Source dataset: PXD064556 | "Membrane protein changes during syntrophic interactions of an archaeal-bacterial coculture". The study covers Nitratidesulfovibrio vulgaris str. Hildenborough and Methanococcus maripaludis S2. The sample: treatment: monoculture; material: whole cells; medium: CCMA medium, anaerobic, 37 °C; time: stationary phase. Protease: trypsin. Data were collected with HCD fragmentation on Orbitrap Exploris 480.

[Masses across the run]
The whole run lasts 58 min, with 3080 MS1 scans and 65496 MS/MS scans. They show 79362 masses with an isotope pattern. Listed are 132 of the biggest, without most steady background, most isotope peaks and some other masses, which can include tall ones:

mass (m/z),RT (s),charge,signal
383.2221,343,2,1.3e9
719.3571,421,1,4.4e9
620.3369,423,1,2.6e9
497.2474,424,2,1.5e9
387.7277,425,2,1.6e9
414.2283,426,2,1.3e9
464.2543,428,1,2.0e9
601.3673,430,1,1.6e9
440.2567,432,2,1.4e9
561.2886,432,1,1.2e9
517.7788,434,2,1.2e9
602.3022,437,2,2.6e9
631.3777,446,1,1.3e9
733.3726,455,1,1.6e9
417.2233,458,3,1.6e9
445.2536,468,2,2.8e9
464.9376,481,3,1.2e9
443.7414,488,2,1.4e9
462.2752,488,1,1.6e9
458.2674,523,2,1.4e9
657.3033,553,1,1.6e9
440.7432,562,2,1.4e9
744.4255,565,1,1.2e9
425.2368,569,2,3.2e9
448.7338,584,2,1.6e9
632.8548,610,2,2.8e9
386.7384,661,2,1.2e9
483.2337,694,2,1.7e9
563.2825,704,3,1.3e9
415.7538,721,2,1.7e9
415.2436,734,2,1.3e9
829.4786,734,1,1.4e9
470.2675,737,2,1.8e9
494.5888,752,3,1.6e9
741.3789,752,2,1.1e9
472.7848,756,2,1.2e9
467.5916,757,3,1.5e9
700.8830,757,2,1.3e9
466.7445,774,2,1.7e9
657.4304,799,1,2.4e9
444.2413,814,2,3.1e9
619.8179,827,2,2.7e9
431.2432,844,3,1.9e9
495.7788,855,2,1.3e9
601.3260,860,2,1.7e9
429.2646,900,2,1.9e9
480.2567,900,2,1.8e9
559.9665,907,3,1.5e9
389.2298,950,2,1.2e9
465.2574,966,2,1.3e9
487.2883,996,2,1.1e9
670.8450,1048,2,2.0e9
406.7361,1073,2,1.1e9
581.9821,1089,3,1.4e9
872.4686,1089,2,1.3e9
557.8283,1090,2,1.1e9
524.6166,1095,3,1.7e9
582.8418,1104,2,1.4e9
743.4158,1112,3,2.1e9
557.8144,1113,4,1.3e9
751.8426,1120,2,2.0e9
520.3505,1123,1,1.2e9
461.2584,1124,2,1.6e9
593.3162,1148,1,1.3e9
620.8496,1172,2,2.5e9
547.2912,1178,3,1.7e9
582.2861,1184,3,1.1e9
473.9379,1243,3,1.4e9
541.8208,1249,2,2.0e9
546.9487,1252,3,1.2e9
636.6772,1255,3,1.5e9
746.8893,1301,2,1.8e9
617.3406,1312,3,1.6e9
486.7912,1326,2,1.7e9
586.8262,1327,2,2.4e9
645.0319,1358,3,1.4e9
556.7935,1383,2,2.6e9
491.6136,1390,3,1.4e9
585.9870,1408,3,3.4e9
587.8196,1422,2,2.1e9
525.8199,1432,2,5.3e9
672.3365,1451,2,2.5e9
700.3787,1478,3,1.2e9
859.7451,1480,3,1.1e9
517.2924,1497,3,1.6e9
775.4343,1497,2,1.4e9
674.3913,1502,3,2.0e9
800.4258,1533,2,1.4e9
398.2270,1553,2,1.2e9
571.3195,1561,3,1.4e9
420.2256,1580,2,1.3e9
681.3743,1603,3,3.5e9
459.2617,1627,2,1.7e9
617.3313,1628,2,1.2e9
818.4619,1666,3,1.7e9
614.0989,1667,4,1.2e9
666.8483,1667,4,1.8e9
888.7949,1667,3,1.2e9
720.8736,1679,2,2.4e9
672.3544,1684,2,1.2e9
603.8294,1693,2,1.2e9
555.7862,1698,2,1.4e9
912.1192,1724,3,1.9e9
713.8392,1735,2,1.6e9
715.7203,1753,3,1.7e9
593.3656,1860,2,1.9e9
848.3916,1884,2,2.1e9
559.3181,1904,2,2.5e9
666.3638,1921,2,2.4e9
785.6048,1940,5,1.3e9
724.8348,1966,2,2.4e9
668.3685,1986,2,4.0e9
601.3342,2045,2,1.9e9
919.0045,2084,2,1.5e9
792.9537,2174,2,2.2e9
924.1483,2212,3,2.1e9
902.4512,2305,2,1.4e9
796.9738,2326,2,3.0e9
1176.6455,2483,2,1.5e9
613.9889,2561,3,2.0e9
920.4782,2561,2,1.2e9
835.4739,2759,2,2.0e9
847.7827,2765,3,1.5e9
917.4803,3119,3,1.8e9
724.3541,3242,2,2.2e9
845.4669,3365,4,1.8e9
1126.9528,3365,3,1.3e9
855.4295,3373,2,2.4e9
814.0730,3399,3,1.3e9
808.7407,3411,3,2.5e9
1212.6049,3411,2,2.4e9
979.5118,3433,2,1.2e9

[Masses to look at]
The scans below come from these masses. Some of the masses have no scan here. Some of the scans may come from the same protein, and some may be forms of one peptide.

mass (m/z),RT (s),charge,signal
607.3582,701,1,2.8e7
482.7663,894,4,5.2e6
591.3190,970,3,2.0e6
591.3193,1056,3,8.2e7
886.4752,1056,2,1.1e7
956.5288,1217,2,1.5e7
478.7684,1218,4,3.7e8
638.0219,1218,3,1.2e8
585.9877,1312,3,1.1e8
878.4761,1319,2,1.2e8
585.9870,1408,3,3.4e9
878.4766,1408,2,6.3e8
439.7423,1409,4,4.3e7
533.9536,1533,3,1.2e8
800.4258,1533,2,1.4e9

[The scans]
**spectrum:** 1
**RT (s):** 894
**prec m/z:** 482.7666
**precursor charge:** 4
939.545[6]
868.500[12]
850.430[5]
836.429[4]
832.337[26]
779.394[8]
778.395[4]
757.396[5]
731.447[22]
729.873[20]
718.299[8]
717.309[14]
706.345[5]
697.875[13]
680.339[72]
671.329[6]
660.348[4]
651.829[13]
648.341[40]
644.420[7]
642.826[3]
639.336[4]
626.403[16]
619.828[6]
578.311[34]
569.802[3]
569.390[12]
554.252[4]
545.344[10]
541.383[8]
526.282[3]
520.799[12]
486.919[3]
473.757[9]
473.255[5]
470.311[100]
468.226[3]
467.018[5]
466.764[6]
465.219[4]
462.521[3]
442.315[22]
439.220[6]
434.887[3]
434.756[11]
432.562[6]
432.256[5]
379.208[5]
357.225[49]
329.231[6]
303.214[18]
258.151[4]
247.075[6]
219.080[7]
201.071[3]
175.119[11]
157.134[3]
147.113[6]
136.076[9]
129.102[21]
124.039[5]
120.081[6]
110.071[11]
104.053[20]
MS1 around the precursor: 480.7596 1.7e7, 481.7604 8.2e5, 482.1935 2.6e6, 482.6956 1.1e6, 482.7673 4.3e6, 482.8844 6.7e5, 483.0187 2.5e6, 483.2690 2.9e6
Ions assigned: 175.12 y1 +R, 303.21 y2 +K, 432.26 y3 +E, 545.34 y4 +L, 644.42 y5 +V, 731.45 y6 +S, 868.50 y7 +H, 434.76 y7^2+, 939.55 y8 +A, 520.80 y9^2+ +T, 578.31 y10^2+ +D, 651.83 y11^2+ +M(ox), 434.89 y11^3+, 680.34 y12^2+ +G, 729.87 y13^2+ +V, 486.92 y13^3+, 357.23 b3 +RTV, 470.31 b4 +I, 626.40 b6 +VG, 642.83 b12^2+, 569.80 y10-NH3^2+, 619.83 y11-CH4SO^2+, 648.34 y12-CH4SO^2+, 671.33 y12-H2O^2+, 697.88 y13-CH4SO^2+, 329.23 a3, 442.32 a4, 466.76 p-CH4SO^4+, 104.05 imm(M), 110.07 imm(H), 467.02 p-CH4SO^4+ isotope
Sequence: RTVIVGM(ox)DTAHSVLEKR, probability 99%
Looks chimeric with: MDYDYEK (2+), giving 147.11 y1, 247.08 b2, 439.22 y3, 554.25 y4, 717.31 y5, 832.34 y6

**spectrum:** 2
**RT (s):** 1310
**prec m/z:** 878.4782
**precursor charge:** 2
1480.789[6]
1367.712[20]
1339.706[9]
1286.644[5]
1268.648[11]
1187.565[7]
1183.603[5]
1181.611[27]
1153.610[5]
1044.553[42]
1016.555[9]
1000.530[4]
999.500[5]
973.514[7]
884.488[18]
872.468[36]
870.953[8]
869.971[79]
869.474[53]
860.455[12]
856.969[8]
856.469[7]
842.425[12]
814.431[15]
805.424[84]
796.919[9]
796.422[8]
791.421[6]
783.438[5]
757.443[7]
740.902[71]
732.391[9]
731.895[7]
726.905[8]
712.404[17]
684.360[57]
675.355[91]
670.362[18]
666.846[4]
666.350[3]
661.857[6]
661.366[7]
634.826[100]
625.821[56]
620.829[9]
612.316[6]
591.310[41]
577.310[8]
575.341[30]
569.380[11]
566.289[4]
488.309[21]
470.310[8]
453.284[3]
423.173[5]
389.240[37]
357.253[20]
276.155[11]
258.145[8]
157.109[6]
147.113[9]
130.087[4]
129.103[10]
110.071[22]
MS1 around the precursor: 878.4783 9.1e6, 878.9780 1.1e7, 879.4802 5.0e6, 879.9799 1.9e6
Ions assigned: 147.11 y1 +K, 276.16 y2 +E, 389.24 y3 +L, 488.31 y4 +V, 575.34 y5 +S, 712.40 y6 +H, 783.44 y7 +A, 884.49 y8 +T, 1187.57 y11 +GMD, 1286.64 y12 +V, 470.31 b4, 569.38 b5 +V, 757.44 b7 +GM, 872.47 b8 +D, 973.51 b9 +T, 1044.55 b10 +A, 1181.61 b11 +H, 591.31 b11^2+, 1268.65 b12 +S, 634.83 b12^2+, 1367.71 b13 +V, 684.36 b13^2+, 1480.79 b14 +L, 740.90 b14^2+, 805.42 b15^2+ +E, 129.10 y1-H2O, 130.09 y1-NH3, 258.15 y2-H2O, 791.42 y15-H2O^2+, 453.28 b4-NH3, 625.82 b12-H2O^2+, 675.36 b13-H2O^2+, 731.90 b14-H2O^2+, 732.39 b14-NH3^2+, 796.42 b15-H2O^2+, 1016.56 a10, 1153.61 a11, 869.47 p-H2O^2+, 869.97 p-NH3^2+, 110.07 imm(H), 796.92 b15-H2O^2+ isotope
Sequence: RTVIVGMDTAHSVLEK, probability 99%

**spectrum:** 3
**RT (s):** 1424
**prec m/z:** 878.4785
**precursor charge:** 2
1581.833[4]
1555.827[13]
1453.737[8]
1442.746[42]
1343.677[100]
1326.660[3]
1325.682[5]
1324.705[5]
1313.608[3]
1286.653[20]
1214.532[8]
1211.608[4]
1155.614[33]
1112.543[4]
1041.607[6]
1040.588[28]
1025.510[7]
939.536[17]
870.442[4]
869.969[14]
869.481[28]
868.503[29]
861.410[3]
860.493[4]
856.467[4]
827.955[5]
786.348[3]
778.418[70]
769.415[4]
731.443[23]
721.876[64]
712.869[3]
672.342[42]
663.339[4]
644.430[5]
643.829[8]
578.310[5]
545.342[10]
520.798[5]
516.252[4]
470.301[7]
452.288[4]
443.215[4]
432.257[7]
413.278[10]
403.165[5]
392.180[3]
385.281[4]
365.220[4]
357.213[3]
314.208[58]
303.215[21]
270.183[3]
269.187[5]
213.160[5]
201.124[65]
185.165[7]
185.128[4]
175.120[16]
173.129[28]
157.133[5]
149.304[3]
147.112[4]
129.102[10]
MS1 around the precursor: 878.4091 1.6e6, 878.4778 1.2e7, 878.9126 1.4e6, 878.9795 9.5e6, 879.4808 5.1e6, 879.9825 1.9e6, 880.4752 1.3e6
Against scan 1, this peptide measures about 172.09 Da lighter. Shared peaks include scan 1's y2, y3, y4, y6, y7, y8, y9^2+ and y10^2+. Moved by the same mass, divided by the ion's charge: scan 1's y13^2+ to 643.83 (y11^2+ here).
Ions assigned: 175.12 y1 +R, 303.22 y2 +K, 432.26 y3 +E, 545.34 y4 +L, 731.44 y6 +SV, 868.50 y7 +H, 939.54 y8 +A, 1040.59 y9 +T, 520.80 y9^2+, 1155.61 y10 +D, 578.31 y10^2+, 1286.65 y11 +M, 643.83 y11^2+, 1343.68 y12 +G, 672.34 y12^2+, 1442.75 y13 +V, 721.88 y13^2+, 1555.83 y14 +I, 778.42 y14^2+, 827.96 y15^2+ +V, 201.12 b2 +TV, 314.21 b3 +I, 413.28 b4 +V, 470.30 b5 +G, 1025.51 b10, 1112.54 b11 +S, 1211.61 b12 +V, 1324.71 b13 +L, 1453.74 b14 +E, 1581.83 b15 +K, 1326.66 y12-NH3, 663.34 y12-H2O^2+, 712.87 y13-H2O^2+, 769.42 y14-H2O^2+, 452.29 b5-H2O, 870.44 b9-H2O, 173.13 a2, 385.28 a4, 869.97 p-NH3^2+, 185.17 int. VI-CO, 213.16 int. VI, 270.18 int. IVG, 403.17 int. VGMD
Sequence: TVIVGMDTAHSVLEKR, probability 99%

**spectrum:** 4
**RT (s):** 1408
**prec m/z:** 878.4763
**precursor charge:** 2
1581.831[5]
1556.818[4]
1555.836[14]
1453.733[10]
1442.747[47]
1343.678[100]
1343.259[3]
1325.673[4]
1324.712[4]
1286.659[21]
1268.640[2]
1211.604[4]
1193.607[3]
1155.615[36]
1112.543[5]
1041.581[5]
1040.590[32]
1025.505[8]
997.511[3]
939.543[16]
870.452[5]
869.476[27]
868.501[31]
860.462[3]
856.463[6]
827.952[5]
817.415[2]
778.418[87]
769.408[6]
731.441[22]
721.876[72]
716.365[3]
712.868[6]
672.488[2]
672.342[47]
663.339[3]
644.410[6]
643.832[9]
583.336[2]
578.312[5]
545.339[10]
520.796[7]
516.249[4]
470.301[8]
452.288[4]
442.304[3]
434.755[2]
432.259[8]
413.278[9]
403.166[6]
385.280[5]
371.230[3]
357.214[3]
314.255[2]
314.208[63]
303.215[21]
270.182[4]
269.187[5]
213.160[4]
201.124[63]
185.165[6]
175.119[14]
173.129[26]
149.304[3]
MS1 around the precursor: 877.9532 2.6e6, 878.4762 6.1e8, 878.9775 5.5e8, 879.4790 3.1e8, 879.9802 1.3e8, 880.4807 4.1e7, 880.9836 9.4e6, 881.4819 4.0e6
The same precursor as scan 3 and at about the same time. Recurring here: scan 3's y11^2+, y12, y12^2+, y13, y13^2+, y14, y14^2+ and y15^2+.
Ions assigned: 175.12 y1 +R, 303.22 y2 +K, 432.26 y3 +E, 545.34 y4 +L, 644.41 y5 +V, 731.44 y6 +S, 868.50 y7 +H, 939.54 y8 +A, 1040.59 y9 +T, 520.80 y9^2+, 1155.62 y10 +D, 578.31 y10^2+, 1286.66 y11 +M, 643.83 y11^2+, 1343.68 y12 +G, 672.34 y12^2+, 1442.75 y13 +V, 721.88 y13^2+, 1555.84 y14 +I, 778.42 y14^2+, 827.95 y15^2+ +V, 201.12 b2 +TV, 314.21 b3 +I, 413.28 b4 +V, 470.30 b5 +G, 716.37 b7 +MD, 817.42 b8 +T, 1025.51 b10 +AH, 1112.54 b11 +S, 1211.60 b12 +V, 1324.71 b13 +L, 1453.73 b14 +E, 1581.83 b15 +K, 1268.64 y11-H2O, 1325.67 y12-H2O, 663.34 y12-H2O^2+, 712.87 y13-H2O^2+, 769.41 y14-H2O^2+, 452.29 b5-H2O, 583.34 b6-H2O, 870.45 b9-H2O, 1193.61 b12-H2O, 173.13 a2, 385.28 a4, 442.30 a5, 997.51 a10, 869.48 p-H2O^2+, 185.17 int. VI-CO, 213.16 int. VI, 270.18 int. IVG, 371.23 int. LEK, 403.17 int. VGMD
Sequence: TVIVGMDTAHSVLEKR, probability 99%

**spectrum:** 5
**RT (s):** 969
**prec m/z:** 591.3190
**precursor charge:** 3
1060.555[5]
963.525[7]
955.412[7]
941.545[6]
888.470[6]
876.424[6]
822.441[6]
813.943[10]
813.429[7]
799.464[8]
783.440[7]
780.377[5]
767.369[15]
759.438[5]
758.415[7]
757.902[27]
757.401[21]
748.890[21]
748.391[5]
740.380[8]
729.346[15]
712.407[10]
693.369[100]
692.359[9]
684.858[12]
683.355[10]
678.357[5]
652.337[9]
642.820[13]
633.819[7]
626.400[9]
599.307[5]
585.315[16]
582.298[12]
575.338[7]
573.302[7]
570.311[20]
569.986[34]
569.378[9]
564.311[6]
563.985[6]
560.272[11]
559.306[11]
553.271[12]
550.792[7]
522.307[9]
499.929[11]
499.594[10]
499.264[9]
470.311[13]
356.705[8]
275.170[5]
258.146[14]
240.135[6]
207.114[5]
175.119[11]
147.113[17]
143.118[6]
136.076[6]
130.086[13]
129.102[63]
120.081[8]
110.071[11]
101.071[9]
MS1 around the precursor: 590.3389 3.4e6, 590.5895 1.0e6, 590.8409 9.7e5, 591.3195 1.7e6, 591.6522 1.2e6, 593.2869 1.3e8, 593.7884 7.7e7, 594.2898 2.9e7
Compared with scan 2, the neutral mass is about 15.99 Da heavier. The peaks in common include scan 2's b4, b5, y1, y5, y6 and y7. Shifted by that mass, divided by the ion's charge: that scan's b8 to 888.47, b10 to 1060.56, b11^2+ to 599.31, b12^2+ to 642.82, b13^2+ to 692.36.
Ions assigned: 147.11 y1 +K, 575.34 y5, 712.41 y6 +H, 356.71 y6^2+, 783.44 y7 +A, 757.90 y14^2+, 470.31 b4, 569.38 b5 +V, 626.40 b6 +G, 888.47 b8 +M(ox)D, 1060.56 b10 +TA, 599.31 b11^2+ +H, 642.82 b12^2+ +S, 692.36 b13^2+ +V, 748.89 b14^2+ +L, 813.43 b15^2+ +E, 129.10 y1-H2O, 130.09 y1-NH3, 258.15 y2-H2O, 633.82 b12-H2O^2+, 683.36 b13-H2O^2+, 740.38 b14-NH3^2+, 569.99 p-CH4SO^3+, 585.32 p-H2O^3+, 110.07 imm(H)
Sequence: RTVIVGM(ox)DTAHSVLEK, probability 99%

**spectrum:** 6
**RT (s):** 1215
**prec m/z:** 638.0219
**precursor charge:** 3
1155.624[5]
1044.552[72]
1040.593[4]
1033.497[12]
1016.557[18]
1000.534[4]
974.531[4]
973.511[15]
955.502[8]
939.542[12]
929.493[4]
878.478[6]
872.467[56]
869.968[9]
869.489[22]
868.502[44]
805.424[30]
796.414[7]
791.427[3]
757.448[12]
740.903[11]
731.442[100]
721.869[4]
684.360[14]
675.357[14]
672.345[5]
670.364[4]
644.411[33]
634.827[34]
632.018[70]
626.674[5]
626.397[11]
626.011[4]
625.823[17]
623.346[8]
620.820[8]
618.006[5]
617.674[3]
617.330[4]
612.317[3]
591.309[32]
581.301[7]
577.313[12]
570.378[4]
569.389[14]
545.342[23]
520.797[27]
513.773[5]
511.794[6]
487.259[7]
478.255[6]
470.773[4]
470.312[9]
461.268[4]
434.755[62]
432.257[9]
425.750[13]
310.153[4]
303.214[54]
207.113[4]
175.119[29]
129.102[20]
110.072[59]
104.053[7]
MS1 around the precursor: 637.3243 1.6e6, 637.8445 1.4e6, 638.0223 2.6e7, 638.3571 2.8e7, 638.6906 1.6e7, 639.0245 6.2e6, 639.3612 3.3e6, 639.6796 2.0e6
Relative to scan 1, the neutral mass is about 15.99 Da lighter. The peaks in common include scan 1's y3, y4, y5, y6, y7, y7^2+, y8 and y9^2+. Shifted by that mass, divided by the ion's charge: that scan's b12^2+ to 634.83, y12^2+ to 672.35.
Ions assigned: 175.12 y1 +R, 303.21 y2 +K, 432.26 y3 +E, 545.34 y4 +L, 644.41 y5 +V, 731.44 y6 +S, 868.50 y7 +H, 434.76 y7^2+, 939.54 y8 +A, 1040.59 y9 +T, 520.80 y9^2+, 1155.62 y10 +D, 672.35 y12^2+ +GM, 878.48 y16^2+, 470.31 b4, 626.40 b6 +VG, 757.45 b7 +M, 872.47 b8 +D, 973.51 b9 +T, 487.26 b9^2+, 1044.55 b10 +A, 591.31 b11^2+ +H, 634.83 b12^2+ +S, 684.36 b13^2+ +V, 740.90 b14^2+ +L, 805.42 b15^2+ +E, 425.75 y7-H2O^2+, 461.27 y8-H2O^2+, 511.79 y9-H2O^2+, 869.97 y16-NH3^2+, 955.50 b9-H2O, 478.26 b9-H2O^2+, 513.77 b10-H2O^2+, 625.82 b12-H2O^2+, 675.36 b13-H2O^2+, 796.41 b15-H2O^2+, 1016.56 a10, 632.02 p-H2O^3+, 310.15 int. TAH, 104.05 imm(M), 110.07 imm(H)
Sequence: RTVIVGMDTAHSVLEKR, probability 99%

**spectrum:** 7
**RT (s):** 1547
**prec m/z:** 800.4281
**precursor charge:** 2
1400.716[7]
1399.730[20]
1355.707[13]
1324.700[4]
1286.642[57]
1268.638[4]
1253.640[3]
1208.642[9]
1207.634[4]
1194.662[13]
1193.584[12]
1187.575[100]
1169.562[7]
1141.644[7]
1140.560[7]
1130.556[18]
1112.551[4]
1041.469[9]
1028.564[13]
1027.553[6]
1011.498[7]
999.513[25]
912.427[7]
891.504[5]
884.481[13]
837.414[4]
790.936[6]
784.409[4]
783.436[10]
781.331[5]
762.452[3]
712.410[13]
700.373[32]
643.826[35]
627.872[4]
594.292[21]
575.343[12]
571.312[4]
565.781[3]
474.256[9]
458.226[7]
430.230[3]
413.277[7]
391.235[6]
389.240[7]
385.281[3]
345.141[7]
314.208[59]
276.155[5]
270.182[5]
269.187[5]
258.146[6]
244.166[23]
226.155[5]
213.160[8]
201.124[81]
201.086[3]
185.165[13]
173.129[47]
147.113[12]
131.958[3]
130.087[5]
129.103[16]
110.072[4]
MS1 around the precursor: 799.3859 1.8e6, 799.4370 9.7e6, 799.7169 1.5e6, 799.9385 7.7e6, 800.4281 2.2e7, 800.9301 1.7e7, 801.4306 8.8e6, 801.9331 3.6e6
Relative to scan 4, this peptide measures about 156.10 Da lighter. The peaks in common include that scan's b2, b3, b4, b11 and b13. Moved by the same mass: that scan's y2 to 147.11 (y1 here), y3 to 276.16 (y2 here), y4 to 389.24 (y3 here), y6 to 575.34 (y5 here), y8 to 783.44 (y7 here).
Ions assigned: 147.11 y1 +K, 276.16 y2 +E, 389.24 y3 +L, 575.34 y5 +SV, 783.44 y7 +AH, 884.48 y8 +T, 999.51 y9 +D, 1130.56 y10 +M, 565.78 y10^2+, 1187.58 y11 +G, 594.29 y11^2+, 1286.64 y12 +V, 643.83 y12^2+, 1399.73 y13 +I, 700.37 y13^2+, 201.12 b2 +TV, 314.21 b3 +I, 413.28 b4 +V, 1112.55 b11, 1324.70 b13 +VL, 129.10 y1-H2O, 130.09 y1-NH3, 258.15 y2-H2O, 1169.56 y11-H2O, 1268.64 y12-H2O, 173.13 a2, 385.28 a4, 185.17 int. VI-CO, 213.16 int. VI, 270.18 int. IVG, 110.07 imm(H)
Sequence: TVIVGMDTAHSVLEK, probability 99%

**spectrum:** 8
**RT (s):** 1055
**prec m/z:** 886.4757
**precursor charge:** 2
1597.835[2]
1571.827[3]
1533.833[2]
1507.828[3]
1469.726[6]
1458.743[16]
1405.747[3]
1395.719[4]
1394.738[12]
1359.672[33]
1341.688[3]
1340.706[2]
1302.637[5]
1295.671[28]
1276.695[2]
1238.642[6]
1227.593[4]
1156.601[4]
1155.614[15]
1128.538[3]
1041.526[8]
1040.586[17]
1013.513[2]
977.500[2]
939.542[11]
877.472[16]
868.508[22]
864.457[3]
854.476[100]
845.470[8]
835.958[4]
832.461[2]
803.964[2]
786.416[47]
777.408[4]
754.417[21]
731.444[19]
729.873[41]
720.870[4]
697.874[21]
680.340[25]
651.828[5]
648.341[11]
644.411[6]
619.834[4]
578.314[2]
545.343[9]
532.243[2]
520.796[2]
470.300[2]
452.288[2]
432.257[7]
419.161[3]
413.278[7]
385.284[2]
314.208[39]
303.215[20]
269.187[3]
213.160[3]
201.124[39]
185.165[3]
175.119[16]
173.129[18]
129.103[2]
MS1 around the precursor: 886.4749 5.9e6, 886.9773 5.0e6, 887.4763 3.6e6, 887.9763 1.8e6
Compared with scan 3, this peptide measures about 15.99 Da heavier. Shared peaks include that scan's y4, y6, y7, y8, y9, y9^2+, y10 and y10^2+. Moved by the same mass, divided by the ion's charge: scan 3's b11 to 1128.54, b14 to 1469.73, b15 to 1597.84, y11^2+ to 651.83, y12 to 1359.67.
Ions assigned: 175.12 y1 +R, 303.22 y2 +K, 432.26 y3 +E, 545.34 y4 +L, 644.41 y5 +V, 731.44 y6 +S, 868.51 y7 +H, 939.54 y8 +A, 1040.59 y9 +T, 520.80 y9^2+, 1155.61 y10 +D, 578.31 y10^2+, 651.83 y11^2+ +M(ox), 1359.67 y12 +G, 680.34 y12^2+, 1458.74 y13 +V, 729.87 y13^2+, 1571.83 y14 +I, 786.42 y14^2+, 835.96 y15^2+ +V, 201.12 b2 +TV, 314.21 b3 +I, 413.28 b4 +V, 470.30 b5 +G, 1128.54 b11, 1469.73 b14 +VLE, 1597.84 b15 +K, 619.83 y11-CH4SO^2+, 1295.67 y12-CH4SO, 648.34 y12-CH4SO^2+, 1394.74 y13-CH4SO, 697.87 y13-CH4SO^2+, 720.87 y13-H2O^2+, 1507.83 y14-CH4SO, 754.42 y14-CH4SO^2+, 777.41 y14-H2O^2+, 452.29 b5-H2O, 1276.70 b13-CH4SO, 1533.83 b15-CH4SO, 173.13 a2, 385.28 a4, 854.48 p-CH4SO^2+, 877.47 p-H2O^2+, 185.17 int. VI-CO, 213.16 int. VI, 419.16 int. VGM(ox)D
Sequence: TVIVGM(ox)DTAHSVLEKR, probability 99%

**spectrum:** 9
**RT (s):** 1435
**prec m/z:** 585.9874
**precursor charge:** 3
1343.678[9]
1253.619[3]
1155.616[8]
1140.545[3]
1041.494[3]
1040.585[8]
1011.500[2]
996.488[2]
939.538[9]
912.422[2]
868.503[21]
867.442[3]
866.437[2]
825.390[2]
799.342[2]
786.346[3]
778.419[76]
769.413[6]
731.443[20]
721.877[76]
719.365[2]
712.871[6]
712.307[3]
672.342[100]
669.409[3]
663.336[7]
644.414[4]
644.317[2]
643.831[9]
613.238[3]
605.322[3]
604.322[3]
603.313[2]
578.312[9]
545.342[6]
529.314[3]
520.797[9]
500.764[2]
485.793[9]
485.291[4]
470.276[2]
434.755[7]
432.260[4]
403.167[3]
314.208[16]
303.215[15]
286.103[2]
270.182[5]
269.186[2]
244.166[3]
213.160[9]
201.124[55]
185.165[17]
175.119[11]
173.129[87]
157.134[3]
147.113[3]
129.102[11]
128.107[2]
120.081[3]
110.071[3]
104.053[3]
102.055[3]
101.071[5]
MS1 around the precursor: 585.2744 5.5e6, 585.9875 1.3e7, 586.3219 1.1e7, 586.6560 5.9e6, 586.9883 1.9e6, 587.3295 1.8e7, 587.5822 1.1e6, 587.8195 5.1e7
The same neutral mass as scan 3, at another charge and at about the same time. Shared peaks include that scan's y9^2+, y10, y10^2+, y11^2+, y12, y12^2+, y13^2+ and y14^2+.
Ions assigned: 175.12 y1 +R, 303.22 y2 +K, 432.26 y3 +E, 545.34 y4 +L, 644.41 y5 +V, 731.44 y6 +S, 868.50 y7 +H, 434.76 y7^2+, 939.54 y8 +A, 470.28 y8^2+, 1040.59 y9 +T, 520.80 y9^2+, 1155.62 y10 +D, 578.31 y10^2+, 643.83 y11^2+ +M, 1343.68 y12 +G, 672.34 y12^2+, 721.88 y13^2+ +V, 778.42 y14^2+ +I, 201.12 b2 +TV, 314.21 b3 +I, 663.34 y12-H2O^2+, 712.87 y13-H2O^2+, 769.41 y14-H2O^2+, 173.13 a2, 185.17 int. VI-CO, 213.16 int. VI, 270.18 int. IVG, 403.17 int. VGMD, 102.06 imm(E), 104.05 imm(M), 110.07 imm(H)
Sequence: TVIVGMDTAHSVLEKR, probability 99%

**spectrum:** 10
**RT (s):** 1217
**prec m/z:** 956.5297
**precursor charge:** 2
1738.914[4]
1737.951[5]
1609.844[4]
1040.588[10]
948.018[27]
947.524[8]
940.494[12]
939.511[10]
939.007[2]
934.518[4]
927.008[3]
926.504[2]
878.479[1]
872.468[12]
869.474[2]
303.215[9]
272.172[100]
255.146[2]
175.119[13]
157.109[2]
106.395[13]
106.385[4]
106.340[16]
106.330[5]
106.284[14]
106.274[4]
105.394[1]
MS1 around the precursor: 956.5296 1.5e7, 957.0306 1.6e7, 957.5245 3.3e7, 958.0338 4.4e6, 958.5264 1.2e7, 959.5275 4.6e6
The same neutral mass as scan 6, at another charge and at about the same time. Shared peaks include scan 6's b8, y1, y2, y9 and y16^2+.
Ions assigned: 175.12 y1 +R, 303.22 y2 +K, 1040.59 y9, 878.48 y16^2+, 872.47 b8, 1609.84 b15, 1737.95 b16 +K, 869.47 b16^2+, 157.11 y1-H2O, 1738.91 y16-NH3, 947.52 p-H2O^2+, 948.02 p-NH3^2+
Sequence: RTVIVGMDTAHSVLEKR, probability 90%

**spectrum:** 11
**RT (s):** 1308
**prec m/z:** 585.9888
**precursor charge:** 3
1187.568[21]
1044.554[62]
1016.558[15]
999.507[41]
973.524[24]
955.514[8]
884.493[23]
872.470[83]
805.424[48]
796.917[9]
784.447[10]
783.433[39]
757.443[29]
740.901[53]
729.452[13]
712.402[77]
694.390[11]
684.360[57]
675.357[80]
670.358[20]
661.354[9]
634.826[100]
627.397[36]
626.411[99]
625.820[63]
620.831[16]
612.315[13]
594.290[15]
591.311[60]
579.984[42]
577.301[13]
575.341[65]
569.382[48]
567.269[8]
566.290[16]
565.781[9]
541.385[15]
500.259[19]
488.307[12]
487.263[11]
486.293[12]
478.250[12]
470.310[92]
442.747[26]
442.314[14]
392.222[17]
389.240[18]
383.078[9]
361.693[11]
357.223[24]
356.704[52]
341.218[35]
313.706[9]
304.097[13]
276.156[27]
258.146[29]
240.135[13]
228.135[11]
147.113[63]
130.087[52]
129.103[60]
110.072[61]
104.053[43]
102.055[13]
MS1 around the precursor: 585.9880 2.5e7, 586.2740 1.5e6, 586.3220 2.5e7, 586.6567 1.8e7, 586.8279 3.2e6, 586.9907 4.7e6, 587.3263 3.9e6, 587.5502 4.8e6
Same neutral mass as scan 2, in a different charge state and at about the same time. The peaks in common include scan 2's y2, y3, y4, y5, y6, y7, y8 and y11.
Ions assigned: 147.11 y1 +K, 276.16 y2 +E, 389.24 y3 +L, 488.31 y4 +V, 575.34 y5 +S, 712.40 y6 +H, 356.70 y6^2+, 783.43 y7 +A, 392.22 y7^2+, 884.49 y8 +T, 442.75 y8^2+, 999.51 y9 +D, 500.26 y9^2+, 565.78 y10^2+ +M, 1187.57 y11 +G, 594.29 y11^2+, 357.22 b3 +RTV, 470.31 b4 +I, 569.38 b5 +V, 313.71 b6^2+ +G, 757.44 b7 +M, 872.47 b8 +D, 973.52 b9 +T, 487.26 b9^2+, 1044.55 b10 +A, 591.31 b11^2+ +H, 634.83 b12^2+ +S, 684.36 b13^2+ +V, 740.90 b14^2+ +L, 805.42 b15^2+ +E, 129.10 y1-H2O, 130.09 y1-NH3, 258.15 y2-H2O, 694.39 y6-H2O, 955.51 b9-H2O, 478.25 b9-H2O^2+, 625.82 b12-H2O^2+, 675.36 b13-H2O^2+, 796.92 b15-NH3^2+, 442.31 a4, 541.39 a5, 1016.56 a10, 579.98 p-H2O^3+, 304.10 int. GMD, 102.06 imm(E), 104.05 imm(M), 110.07 imm(H)
Sequence: RTVIVGMDTAHSVLEK, probability 99%

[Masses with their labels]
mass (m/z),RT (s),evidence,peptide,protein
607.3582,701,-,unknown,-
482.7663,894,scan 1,RTVIVGM(ox)DTAHSVLEKR,mcrA
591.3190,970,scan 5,RTVIVGM(ox)DTAHSVLEK,mcrA
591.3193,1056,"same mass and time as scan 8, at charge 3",TVIVGM(ox)DTAHSVLEKR,mcrA
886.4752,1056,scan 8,TVIVGM(ox)DTAHSVLEKR,mcrA
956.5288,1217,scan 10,RTVIVGMDTAHSVLEKR,mcrA
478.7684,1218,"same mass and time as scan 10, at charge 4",RTVIVGMDTAHSVLEKR,mcrA
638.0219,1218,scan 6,RTVIVGMDTAHSVLEKR,mcrA
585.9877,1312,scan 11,RTVIVGMDTAHSVLEK,mcrA
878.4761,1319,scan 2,RTVIVGMDTAHSVLEK,mcrA
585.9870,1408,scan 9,TVIVGMDTAHSVLEKR,mcrA
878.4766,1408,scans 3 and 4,TVIVGMDTAHSVLEKR,mcrA
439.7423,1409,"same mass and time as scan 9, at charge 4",TVIVGMDTAHSVLEKR,mcrA
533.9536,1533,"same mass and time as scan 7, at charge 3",TVIVGMDTAHSVLEK,mcrA
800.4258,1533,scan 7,TVIVGMDTAHSVLEK,mcrA

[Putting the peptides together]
- Scans 1, 2, 3, 4, 5, 6, 7, 8, 9, 10 and 11: 4 peptides of Methyl-coenzyme M reductase subunit alpha (mcrA, Q6LWZ5). These scans cover residues 107-123 of its 553 residues.